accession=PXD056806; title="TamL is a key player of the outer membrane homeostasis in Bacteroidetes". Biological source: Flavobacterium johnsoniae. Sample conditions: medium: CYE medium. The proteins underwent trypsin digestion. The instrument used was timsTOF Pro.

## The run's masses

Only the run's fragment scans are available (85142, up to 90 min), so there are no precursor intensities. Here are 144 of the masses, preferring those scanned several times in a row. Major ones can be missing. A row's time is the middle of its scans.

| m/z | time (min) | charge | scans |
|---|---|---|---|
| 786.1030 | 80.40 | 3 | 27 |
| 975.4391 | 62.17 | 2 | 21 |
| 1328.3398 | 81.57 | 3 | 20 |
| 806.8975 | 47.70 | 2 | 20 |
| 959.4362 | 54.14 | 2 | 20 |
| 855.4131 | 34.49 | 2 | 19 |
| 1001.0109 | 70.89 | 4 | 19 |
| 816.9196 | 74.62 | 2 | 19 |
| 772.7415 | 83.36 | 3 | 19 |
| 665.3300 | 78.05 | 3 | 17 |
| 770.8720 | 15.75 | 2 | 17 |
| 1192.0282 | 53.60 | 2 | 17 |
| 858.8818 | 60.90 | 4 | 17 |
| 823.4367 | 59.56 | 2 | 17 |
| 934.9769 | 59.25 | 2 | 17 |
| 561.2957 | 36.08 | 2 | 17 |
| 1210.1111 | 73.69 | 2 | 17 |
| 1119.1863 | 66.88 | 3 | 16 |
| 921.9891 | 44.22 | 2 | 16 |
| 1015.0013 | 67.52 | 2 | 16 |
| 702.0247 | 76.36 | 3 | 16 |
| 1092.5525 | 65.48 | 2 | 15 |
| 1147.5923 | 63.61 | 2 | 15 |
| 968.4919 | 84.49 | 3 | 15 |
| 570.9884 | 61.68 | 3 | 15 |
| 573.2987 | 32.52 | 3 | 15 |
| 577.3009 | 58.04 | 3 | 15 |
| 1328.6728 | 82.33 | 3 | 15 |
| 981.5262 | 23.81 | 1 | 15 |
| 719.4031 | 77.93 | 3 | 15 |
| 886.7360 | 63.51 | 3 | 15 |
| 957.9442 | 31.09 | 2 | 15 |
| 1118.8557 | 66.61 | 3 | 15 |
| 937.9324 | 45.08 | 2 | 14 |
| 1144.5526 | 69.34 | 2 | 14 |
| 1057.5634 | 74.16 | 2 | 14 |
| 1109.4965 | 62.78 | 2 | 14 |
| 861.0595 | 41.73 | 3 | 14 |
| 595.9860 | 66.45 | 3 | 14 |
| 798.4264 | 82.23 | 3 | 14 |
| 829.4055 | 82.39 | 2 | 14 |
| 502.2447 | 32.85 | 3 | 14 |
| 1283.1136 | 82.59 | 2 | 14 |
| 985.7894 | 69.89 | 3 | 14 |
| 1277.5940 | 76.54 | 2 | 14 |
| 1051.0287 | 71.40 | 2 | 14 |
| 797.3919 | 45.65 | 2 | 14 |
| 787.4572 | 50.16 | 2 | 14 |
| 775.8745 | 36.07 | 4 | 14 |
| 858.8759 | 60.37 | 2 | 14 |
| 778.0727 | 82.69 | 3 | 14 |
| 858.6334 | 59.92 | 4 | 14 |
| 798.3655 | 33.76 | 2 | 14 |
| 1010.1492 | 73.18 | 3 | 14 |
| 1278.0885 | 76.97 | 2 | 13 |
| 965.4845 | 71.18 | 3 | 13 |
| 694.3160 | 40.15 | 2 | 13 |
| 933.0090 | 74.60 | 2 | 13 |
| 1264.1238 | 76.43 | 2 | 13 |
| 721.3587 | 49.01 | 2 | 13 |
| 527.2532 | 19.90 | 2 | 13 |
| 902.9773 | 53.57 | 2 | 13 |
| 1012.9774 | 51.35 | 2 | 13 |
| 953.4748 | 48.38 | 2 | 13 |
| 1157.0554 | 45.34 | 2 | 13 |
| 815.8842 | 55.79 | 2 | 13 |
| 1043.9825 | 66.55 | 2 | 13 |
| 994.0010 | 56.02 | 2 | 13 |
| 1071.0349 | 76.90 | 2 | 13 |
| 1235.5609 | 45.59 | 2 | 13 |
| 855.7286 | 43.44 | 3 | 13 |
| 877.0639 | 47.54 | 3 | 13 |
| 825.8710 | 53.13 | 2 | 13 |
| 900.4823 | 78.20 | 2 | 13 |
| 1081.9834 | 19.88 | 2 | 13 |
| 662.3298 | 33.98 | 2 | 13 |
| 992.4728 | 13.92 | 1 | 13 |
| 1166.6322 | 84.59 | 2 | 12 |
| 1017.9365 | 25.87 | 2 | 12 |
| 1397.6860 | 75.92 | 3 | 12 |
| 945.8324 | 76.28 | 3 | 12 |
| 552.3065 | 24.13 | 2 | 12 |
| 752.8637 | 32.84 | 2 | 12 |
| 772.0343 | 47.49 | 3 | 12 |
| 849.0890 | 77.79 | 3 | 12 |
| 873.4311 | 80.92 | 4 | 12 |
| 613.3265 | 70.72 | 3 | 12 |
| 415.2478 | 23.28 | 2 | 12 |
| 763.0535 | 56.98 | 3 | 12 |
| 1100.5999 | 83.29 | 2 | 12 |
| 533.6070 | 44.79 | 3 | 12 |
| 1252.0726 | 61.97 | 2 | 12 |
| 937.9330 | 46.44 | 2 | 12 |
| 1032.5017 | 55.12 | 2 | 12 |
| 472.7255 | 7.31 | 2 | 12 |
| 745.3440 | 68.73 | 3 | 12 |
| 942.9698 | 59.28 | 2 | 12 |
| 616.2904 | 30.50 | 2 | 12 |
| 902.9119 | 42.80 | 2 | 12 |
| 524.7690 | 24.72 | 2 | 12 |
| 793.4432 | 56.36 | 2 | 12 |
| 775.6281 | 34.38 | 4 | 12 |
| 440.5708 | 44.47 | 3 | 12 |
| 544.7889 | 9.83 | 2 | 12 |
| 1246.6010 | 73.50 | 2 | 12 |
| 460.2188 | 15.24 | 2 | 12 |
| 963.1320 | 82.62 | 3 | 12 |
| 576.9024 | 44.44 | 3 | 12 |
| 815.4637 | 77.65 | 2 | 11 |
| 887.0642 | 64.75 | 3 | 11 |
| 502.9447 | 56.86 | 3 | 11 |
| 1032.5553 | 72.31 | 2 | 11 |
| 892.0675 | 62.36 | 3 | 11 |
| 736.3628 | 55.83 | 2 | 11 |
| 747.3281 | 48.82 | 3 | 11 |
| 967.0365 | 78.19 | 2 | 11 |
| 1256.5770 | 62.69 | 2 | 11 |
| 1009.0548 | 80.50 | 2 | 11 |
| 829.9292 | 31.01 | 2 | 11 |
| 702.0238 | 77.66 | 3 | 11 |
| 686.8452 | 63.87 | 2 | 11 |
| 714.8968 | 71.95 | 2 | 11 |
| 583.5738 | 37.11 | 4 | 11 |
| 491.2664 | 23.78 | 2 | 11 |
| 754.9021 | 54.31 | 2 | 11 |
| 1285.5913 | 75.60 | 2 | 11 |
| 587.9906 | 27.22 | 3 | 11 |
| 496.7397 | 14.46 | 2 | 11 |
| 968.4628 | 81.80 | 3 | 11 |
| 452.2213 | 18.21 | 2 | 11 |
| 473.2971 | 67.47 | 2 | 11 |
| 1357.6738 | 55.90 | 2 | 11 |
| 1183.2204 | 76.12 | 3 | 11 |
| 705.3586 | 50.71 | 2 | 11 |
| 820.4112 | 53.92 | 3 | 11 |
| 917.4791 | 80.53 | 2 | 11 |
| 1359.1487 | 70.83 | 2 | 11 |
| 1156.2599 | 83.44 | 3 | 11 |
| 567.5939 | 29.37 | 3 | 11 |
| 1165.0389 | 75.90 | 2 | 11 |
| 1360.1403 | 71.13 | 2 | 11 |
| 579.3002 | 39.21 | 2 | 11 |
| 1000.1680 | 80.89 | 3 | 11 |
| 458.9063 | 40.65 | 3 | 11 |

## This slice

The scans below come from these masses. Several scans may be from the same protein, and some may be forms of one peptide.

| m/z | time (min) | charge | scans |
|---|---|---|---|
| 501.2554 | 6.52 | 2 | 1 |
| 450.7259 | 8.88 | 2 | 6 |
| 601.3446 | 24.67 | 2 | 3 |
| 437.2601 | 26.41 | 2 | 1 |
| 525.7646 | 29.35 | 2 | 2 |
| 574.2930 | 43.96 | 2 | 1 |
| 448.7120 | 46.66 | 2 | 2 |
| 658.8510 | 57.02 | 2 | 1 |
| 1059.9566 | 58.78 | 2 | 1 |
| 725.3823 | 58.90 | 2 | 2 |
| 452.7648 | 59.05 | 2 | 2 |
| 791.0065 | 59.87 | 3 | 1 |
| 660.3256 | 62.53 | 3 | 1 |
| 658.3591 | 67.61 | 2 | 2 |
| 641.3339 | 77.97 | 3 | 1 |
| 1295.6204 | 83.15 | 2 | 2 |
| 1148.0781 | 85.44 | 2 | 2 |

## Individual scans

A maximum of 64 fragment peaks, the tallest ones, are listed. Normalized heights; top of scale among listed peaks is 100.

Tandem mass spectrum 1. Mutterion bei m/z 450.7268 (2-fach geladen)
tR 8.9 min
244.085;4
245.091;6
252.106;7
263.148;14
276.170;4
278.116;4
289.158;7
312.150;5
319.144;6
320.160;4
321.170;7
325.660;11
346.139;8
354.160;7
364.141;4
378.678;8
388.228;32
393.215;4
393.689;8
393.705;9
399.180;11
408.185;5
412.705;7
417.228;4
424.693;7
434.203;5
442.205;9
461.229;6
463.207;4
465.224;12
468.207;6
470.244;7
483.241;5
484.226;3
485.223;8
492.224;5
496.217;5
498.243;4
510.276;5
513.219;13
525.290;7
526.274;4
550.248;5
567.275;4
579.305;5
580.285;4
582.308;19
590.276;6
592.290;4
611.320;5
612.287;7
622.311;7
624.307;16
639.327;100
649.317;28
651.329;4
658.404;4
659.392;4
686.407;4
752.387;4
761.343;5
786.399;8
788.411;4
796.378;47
Top candidate: NFGGHVGGR
Reliability: very strong
What each peak is: 639.327 (y7), 388.228 (y4), 582.308 (y6), 263.148 (y5(2+)), 513.219 (b5), 399.180 (int FGGH), 393.705 (y8(2+)), 442.205 (parent-NH3(2+)), 786.399 (y8), 485.223 (a5), 289.158 (y3), 622.311 (y7-NH3), 525.290 (y5), 612.287 (b6), 252.106 (int GGH), 245.091 (b2-NH3), 319.144 (b3)

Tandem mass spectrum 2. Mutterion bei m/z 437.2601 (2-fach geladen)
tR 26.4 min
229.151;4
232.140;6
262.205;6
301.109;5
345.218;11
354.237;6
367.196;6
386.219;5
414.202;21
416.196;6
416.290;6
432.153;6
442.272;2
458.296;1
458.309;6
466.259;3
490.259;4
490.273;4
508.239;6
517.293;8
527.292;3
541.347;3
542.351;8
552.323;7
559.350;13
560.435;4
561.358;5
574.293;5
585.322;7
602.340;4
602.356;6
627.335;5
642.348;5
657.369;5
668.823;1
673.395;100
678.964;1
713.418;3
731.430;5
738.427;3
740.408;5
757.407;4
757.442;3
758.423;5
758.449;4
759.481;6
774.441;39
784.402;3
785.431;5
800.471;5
Top candidate: VTNTILGR
Reliability: very strong
What each peak is: 673.395 (y6), 774.441 (y7), 559.350 (y5), 345.218 (y3), 232.140 (y2), 458.309 (y4), 757.407 (y7-NH3), 541.347 (y5-H2O)

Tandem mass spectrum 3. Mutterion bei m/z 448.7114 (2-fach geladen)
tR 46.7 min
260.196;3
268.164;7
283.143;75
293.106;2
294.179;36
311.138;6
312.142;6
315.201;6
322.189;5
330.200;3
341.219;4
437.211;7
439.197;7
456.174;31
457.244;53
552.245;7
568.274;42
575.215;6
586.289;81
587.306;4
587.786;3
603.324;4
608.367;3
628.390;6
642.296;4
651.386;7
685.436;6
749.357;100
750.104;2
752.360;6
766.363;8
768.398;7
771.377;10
Top candidate: unidentified

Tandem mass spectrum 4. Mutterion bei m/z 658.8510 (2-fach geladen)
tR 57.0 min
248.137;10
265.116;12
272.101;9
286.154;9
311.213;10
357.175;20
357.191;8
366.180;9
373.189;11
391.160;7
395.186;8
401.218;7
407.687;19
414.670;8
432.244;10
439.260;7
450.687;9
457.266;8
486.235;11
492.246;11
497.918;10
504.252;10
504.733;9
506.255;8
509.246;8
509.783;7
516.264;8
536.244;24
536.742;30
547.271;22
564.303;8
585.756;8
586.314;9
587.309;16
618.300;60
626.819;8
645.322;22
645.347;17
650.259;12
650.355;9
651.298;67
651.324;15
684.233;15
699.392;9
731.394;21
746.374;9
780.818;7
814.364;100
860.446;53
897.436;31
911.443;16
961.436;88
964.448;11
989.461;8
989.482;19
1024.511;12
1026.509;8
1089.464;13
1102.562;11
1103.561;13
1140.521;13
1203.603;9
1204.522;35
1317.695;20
Top candidate: LTLEEIAN[Deamidated]GVEK
Reliability: very strong
What each peak is: 618.300 (y6), 860.446 (y8), 547.271 (y5), 731.394 (y7), 357.175 (int IAN[Deamidated]G), 989.482 (y9), 1103.561 (y10 isotope), 1024.511 (b10-NH3), 1102.562 (y10), 486.235 (y9-H2O(2+)), 432.244 (y4), 1203.603 (y11), 586.314 (b5), 699.392 (b6), 457.266 (b4), 357.191 (y7-H2O(2+)), 439.260 (b4-H2O)

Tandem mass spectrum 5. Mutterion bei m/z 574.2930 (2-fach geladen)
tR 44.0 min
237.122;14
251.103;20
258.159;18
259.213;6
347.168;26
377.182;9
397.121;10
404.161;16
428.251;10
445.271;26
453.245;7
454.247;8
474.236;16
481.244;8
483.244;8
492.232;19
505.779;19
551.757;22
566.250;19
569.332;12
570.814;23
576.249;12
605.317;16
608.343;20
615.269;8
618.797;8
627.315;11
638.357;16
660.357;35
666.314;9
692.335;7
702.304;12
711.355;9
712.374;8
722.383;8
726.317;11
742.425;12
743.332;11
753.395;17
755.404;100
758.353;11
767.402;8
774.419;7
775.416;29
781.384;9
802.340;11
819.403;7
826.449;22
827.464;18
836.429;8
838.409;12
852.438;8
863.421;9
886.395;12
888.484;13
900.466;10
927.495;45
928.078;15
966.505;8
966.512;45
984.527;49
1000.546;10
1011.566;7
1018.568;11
Top candidate: YGTAFYGIQK
Reliability: very strong
What each peak is: 755.404 (y6), 984.527 (y9), 927.495 (y8), 445.271 (y4), 826.449 (y7), 608.343 (y5), 428.251 (y4-NH3), 377.182 (int GTAF), 966.505 (y9-H2O), 481.244 (int FYGI)

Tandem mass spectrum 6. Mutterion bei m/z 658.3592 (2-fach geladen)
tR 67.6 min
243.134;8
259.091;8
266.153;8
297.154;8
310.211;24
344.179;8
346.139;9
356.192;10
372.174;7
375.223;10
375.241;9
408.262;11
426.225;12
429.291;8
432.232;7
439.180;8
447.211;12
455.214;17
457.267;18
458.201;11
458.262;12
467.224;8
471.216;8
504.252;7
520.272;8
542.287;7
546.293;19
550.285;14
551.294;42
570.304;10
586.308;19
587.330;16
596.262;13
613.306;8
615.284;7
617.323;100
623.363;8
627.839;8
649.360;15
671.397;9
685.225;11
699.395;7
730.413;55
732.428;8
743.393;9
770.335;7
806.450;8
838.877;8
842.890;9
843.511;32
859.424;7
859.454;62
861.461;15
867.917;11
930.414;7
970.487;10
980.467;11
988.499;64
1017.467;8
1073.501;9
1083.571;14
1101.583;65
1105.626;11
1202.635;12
Relative to scan 4, the neutral mass is about 0.98 Da lighter. The peaks in common include scan 4's b4, b5 and b6. Moved by the same mass: that scan's y5 to 546.293, y6 to 617.323, y7 to 730.413, y8 to 859.454, y9 to 988.499.
Top candidate: LTLEEIANGVEK
Reliability: very strong
What each peak is: 617.323 (y6), 1101.583 (y10), 988.499 (y9), 859.454 (y8), 730.413 (y7), 551.294 (y10(2+)), 310.211 (b3-H2O), 546.293 (y5), 586.308 (b5), 457.267 (b4), 649.360 (parent-H2O(2+)), 1083.571 (y10-H2O), 1202.635 (y11), 970.487 (y9-H2O), 375.223 (y3), 356.192 (int IANG), 671.397 (a6), 259.091 (int EE), 243.134 (int LE), 699.395 (b6), 542.287 (y10-H2O(2+))

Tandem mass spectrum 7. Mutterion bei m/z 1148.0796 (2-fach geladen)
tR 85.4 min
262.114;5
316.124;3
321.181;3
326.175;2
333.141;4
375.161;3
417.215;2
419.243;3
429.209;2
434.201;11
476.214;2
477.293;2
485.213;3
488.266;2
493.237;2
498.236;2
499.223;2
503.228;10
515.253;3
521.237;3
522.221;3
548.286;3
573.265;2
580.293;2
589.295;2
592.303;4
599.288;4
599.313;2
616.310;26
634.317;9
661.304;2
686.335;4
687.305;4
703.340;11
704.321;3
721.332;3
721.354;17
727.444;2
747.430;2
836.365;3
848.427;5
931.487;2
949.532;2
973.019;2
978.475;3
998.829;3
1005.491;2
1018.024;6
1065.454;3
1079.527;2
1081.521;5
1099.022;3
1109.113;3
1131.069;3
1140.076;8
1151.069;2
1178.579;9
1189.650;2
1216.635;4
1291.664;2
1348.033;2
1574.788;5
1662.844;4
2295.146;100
Top candidate: NFATSISPWIVTMDALEPFR
Reliability: very strong
What each peak is: 2295.146 (parent), 616.310 (b6-H2O), 721.354 (b7), 703.340 (b7-H2O), 434.201 (b4), 503.228 (b5-H2O), 1178.579 (y10), 634.317 (b6), 262.114 (b2), 1574.788 (y13), 1216.635 (b11), 978.475 (y8), 419.243 (y3), 548.286 (y4), 704.321 (b7-NH3), 316.124 (b3-NH3), 521.237 (b5), 1079.527 (y9), 931.487 (y16(2+)), 1291.664 (y11)

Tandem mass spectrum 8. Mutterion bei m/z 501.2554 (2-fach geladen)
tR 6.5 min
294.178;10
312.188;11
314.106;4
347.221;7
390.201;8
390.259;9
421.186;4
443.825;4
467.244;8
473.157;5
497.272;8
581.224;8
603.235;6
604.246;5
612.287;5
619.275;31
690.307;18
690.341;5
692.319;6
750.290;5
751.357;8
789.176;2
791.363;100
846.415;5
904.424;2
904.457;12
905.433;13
Top candidate: PITANDTNR
Reliability: very strong
What each peak is: 791.363 (y7), 619.275 (y5), 690.307 (y6), 904.457 (y8), 312.188 (b3), 294.178 (b3-H2O), 497.272 (b5), 390.201 (y3), 612.287 (b6)

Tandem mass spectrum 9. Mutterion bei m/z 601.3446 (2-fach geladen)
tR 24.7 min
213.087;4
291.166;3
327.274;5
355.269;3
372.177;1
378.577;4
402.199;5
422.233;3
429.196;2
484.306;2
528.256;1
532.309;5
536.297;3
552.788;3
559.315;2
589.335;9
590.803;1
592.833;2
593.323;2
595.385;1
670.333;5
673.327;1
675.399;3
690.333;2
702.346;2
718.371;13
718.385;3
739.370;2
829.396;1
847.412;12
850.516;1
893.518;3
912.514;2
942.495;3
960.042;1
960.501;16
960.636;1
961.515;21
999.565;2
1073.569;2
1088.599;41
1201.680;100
Top candidate: IKLEEGIQSGK
Reliability: very strong
What each peak is: 1201.680 (parent), 1088.599 (y10), 960.501 (y9), 718.371 (y7), 847.412 (y8), 589.335 (y6), 532.309 (y5), 327.274 (a3), 402.199 (y4-NH3), 536.297 (y10-NH3(2+)), 291.166 (y3), 942.495 (y9-H2O), 355.269 (b3), 893.518 (b8-H2O), 592.833 (parent-NH3(2+)), 429.196 (int LEEG), 484.306 (b4), 372.177 (int LEE), 829.396 (y8-H2O)

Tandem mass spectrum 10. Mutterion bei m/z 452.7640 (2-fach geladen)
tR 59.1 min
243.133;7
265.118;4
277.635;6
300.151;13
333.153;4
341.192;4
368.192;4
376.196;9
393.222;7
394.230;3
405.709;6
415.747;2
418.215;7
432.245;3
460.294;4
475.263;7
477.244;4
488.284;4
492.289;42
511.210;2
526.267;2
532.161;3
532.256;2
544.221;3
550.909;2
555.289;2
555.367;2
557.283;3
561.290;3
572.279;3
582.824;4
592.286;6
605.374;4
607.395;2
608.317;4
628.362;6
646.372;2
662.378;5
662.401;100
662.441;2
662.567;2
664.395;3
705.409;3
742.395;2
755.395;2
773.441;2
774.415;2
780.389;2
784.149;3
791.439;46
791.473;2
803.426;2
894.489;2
Top candidate: LEGLVAFR
Reliability: very strong
What each peak is: 662.401 (y6), 791.439 (y7), 492.289 (y4), 300.151 (b3), 376.196 (y3-NH3), 243.133 (b2), 475.263 (y4-NH3), 393.222 (y3), 605.374 (y5), 774.415 (y7-NH3)

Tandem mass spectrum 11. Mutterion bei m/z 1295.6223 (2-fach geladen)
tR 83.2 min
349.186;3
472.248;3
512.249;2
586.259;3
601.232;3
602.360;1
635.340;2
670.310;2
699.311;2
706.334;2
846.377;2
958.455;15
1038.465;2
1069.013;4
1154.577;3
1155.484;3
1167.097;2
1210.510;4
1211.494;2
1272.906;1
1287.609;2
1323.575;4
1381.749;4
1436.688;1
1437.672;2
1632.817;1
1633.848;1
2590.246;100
Top candidate: IEDVEMQLPVLIGDYTDFYSSR
Reliability: strong
What each peak is: 2590.246 (parent), 958.455 (b8), 1323.575 (y11), 1210.510 (y10), 1154.577 (b10), 349.186 (y3), 512.249 (y4), 699.311 (b6-H2O), 1038.465 (y8), 1632.817 (y14), 1436.688 (y12)

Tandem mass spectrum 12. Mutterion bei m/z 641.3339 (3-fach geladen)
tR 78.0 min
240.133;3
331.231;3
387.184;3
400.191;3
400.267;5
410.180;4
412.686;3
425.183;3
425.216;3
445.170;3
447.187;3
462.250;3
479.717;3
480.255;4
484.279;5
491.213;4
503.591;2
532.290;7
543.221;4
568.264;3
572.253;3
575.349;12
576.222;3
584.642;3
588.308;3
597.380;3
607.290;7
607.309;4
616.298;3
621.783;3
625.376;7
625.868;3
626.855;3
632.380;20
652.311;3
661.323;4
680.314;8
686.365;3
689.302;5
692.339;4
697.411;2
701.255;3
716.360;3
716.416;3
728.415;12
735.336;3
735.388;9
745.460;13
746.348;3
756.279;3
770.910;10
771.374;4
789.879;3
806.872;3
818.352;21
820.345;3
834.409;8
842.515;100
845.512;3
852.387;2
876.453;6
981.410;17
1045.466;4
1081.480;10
Top candidate: DMQKWEYVPLGPFLAK
Reliability: very strong
What each peak is: 842.515 (y8), 818.352 (b6), 632.380 (y6), 981.410 (b7), 745.460 (y7), 575.349 (y5), 607.290 (int KWEY), 689.302 (b5), 491.213 (b7(2+)), 331.231 (y3)

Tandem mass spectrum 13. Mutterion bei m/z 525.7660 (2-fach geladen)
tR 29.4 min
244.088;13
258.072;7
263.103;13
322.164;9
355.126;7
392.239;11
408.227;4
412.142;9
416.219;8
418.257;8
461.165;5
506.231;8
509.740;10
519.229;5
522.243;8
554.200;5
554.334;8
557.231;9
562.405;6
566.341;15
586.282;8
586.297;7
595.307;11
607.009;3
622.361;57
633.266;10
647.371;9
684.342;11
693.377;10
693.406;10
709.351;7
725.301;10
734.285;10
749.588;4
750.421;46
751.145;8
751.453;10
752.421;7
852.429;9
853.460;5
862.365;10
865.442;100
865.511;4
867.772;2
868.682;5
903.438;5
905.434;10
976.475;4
Top candidate: GQDGAGFASIK
Reliability: very strong
What each peak is: 865.442 (y9), 622.361 (y6), 750.421 (y8), 693.406 (y7), 633.266 (b7), 412.142 (b5-NH3), 976.475 (y10-NH3)

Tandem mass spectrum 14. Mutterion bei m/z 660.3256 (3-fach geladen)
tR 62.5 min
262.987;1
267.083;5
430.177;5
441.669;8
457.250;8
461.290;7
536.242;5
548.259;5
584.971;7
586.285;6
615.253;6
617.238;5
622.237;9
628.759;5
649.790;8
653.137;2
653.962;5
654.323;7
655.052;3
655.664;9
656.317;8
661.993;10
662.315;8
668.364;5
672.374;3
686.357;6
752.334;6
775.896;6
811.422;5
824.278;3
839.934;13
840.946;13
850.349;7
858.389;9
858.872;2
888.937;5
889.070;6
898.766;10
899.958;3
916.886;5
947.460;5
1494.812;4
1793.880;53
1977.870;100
Top candidate: GQDGAGFASIKFDVEPGQR
Reliability: strong
What each peak is: 1793.880 (y17), 839.934 (y16(2+)), 457.250 (y4), 654.323 (parent-H2O(3+)), 775.896 (y14(2+)), 586.285 (y5), 615.253 (b7-H2O), 947.460 (y8), 888.937 (y17-NH3(2+)), 811.422 (y15(2+))

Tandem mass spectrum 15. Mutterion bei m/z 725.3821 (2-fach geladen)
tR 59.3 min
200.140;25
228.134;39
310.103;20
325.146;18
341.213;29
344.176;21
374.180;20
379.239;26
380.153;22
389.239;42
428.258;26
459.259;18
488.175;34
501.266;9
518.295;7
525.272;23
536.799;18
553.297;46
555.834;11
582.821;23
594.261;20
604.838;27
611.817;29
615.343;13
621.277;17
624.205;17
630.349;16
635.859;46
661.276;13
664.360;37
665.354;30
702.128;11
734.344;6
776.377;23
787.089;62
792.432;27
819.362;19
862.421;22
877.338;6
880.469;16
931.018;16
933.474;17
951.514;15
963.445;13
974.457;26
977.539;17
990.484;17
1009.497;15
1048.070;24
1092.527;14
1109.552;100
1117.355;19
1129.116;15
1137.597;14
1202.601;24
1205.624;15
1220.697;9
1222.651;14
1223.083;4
Top candidate: NLITESQFQEIK
Reliability: very strong
What each peak is: 1109.552 (y9), 553.297 (b5-H2O), 389.239 (y3), 228.134 (b2), 664.360 (y5), 341.213 (b3), 611.817 (y10(2+)), 792.432 (y6), 200.140 (a2), 862.421 (y7-NH3), 933.474 (b8), 990.484 (y8-H2O), 1205.624 (y10-NH3), 1092.527 (y9-NH3), 1222.651 (y10)

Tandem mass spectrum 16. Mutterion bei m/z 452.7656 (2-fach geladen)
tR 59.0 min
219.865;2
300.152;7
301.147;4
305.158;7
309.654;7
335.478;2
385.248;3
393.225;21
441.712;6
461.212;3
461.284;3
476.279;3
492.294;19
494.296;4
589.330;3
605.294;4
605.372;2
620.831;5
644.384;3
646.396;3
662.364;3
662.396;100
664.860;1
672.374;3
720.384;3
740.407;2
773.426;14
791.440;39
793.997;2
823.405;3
The same precursor as scan 10 and at about the same time. Shared peaks include scan 10's b3, y3, y4, y5, y6 and y7.
Top candidate: LEGLVAFR
Reliability: very strong
What each peak is: 662.396 (y6), 791.440 (y7), 393.225 (y3), 492.294 (y4), 773.426 (y7-H2O), 305.158 (y2-NH3), 300.152 (b3), 494.296 (b5-H2O), 605.372 (y5)

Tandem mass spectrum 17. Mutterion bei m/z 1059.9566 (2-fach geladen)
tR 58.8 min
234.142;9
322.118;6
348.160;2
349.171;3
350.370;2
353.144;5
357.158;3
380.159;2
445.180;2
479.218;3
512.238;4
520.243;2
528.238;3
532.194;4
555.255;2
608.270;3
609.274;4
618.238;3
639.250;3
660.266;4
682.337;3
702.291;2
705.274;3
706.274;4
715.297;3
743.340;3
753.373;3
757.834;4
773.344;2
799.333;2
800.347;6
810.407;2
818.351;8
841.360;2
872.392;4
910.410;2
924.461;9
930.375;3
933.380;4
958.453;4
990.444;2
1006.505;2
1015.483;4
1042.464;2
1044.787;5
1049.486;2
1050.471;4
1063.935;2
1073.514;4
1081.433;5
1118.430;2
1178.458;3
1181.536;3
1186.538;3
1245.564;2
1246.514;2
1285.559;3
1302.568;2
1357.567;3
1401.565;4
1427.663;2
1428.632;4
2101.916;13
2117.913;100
Top candidate: SSTNAEDLDDFNGAGLYDSK
Reliability: strong
What each peak is: 234.142 (y2), 818.351 (b8), 800.347 (b8-H2O), 933.380 (b9), 512.238 (y4), 682.337 (y6), 349.171 (y3), 1186.538 (y11), 705.274 (b7), 1178.458 (b11-NH3), 753.373 (y7), 810.407 (y8)

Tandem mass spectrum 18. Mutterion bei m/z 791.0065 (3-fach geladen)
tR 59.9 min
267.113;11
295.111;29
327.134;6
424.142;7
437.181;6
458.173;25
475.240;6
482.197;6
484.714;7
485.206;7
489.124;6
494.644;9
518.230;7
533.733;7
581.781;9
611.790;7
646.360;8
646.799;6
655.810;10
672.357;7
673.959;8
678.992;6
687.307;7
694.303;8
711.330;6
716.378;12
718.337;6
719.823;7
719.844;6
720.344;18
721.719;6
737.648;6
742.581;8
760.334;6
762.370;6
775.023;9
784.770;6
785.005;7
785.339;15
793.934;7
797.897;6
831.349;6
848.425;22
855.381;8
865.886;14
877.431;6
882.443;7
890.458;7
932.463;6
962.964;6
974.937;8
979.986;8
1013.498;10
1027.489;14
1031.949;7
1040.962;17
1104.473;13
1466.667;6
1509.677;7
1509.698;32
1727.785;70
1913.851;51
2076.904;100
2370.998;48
Top candidate: YMYWSMAQQLTHHTSNGC[Carbamidomethyl]R
Reliability: very strong
What each peak is: 2076.904 (y17), 1727.785 (y15), 1913.851 (y16), 1509.698 (y13), 295.111 (b2), 458.173 (b3), 785.339 (parent-NH3(3+)), 1104.473 (y18(2+)), 267.113 (a2), 655.810 (y11(2+)), 694.303 (y6), 855.381 (y15-H2O(2+)), 785.005 (parent-H2O(3+)), 484.714 (y8(2+)), 646.799 (y11-H2O(2+)), 437.181 (int YWS), 831.349 (y7), 719.844 (y12(2+)), 711.330 (y12-NH3(2+))

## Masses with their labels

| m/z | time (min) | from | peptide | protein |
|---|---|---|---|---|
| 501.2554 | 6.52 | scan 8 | PITANDTNR | fumarylacetoacetase (A0A1M6V0W7) |
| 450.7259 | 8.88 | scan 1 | NFGGHVGGR | Outer membrane protein beta-barrel domain-containing protein (A0A1M5RBA5) |
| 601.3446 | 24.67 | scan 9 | IKLEEGIQSGK | dnaJ |
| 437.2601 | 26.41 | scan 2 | VTNTILGR | dnaJ |
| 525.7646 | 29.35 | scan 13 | GQDGAGFASIK | Amidophosphoribosyltransferase (A0A1M6Q1S5) |
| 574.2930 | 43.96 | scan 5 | YGTAFYGIQK | Amidophosphoribosyltransferase (A0A1M6Q1S5) |
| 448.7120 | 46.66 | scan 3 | no label | - |
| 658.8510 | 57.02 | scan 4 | LTLEEIAN[Deamidated]GVEK | dnaJ |
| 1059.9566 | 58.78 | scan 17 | SSTNAEDLDDFNGAGLYDSK | Phosphoenolpyruvate synthase (A0A1M5NUX8) |
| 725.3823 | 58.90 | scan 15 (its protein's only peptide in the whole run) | NLITESQFQEIK | DUF2157 domain-containing protein (A5FED5) (rests on one peptide) |
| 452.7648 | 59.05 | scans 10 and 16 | LEGLVAFR | Amidophosphoribosyltransferase (A0A1M6Q1S5) |
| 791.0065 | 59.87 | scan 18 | YMYWSMAQQLTHHTSNGC[Carbamidomethyl]R | fumarylacetoacetase (A0A1M6V0W7) |
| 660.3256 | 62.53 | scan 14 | GQDGAGFASIKFDVEPGQR | Amidophosphoribosyltransferase (A0A1M6Q1S5) |
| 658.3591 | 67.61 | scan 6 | LTLEEIANGVEK | dnaJ |
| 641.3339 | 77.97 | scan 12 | DMQKWEYVPLGPFLAK | fumarylacetoacetase (A0A1M6V0W7) |
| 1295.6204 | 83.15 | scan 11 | IEDVEMQLPVLIGDYTDFYSSR | fumarylacetoacetase (A0A1M6V0W7) |
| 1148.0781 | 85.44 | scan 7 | NFATSISPWIVTMDALEPFR | fumarylacetoacetase (A0A1M6V0W7) |

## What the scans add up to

- Scans 2, 4, 6 and 9: 3 peptides of Chaperone protein DnaJ (dnaJ, A5F9S3). These scans cover residues 126-137, 167-174 and 289-299 of its 368 residues.
- Scans 5, 10, 13, 14 and 16: 4 peptides of Amidophosphoribosyltransferase (SAMN05444388_101811, A0A1M6Q1S5). These scans cover residues 27-36, 48-66 and 507-514 of its 632 residues.
- Scans 7, 8, 11, 12 and 18: 5 peptides of fumarylacetoacetase (SAMN05444388_104173, A0A1M6V0W7). These scans cover residues 2-10, 119-140, 247-282 and 329-347 of its 427 residues.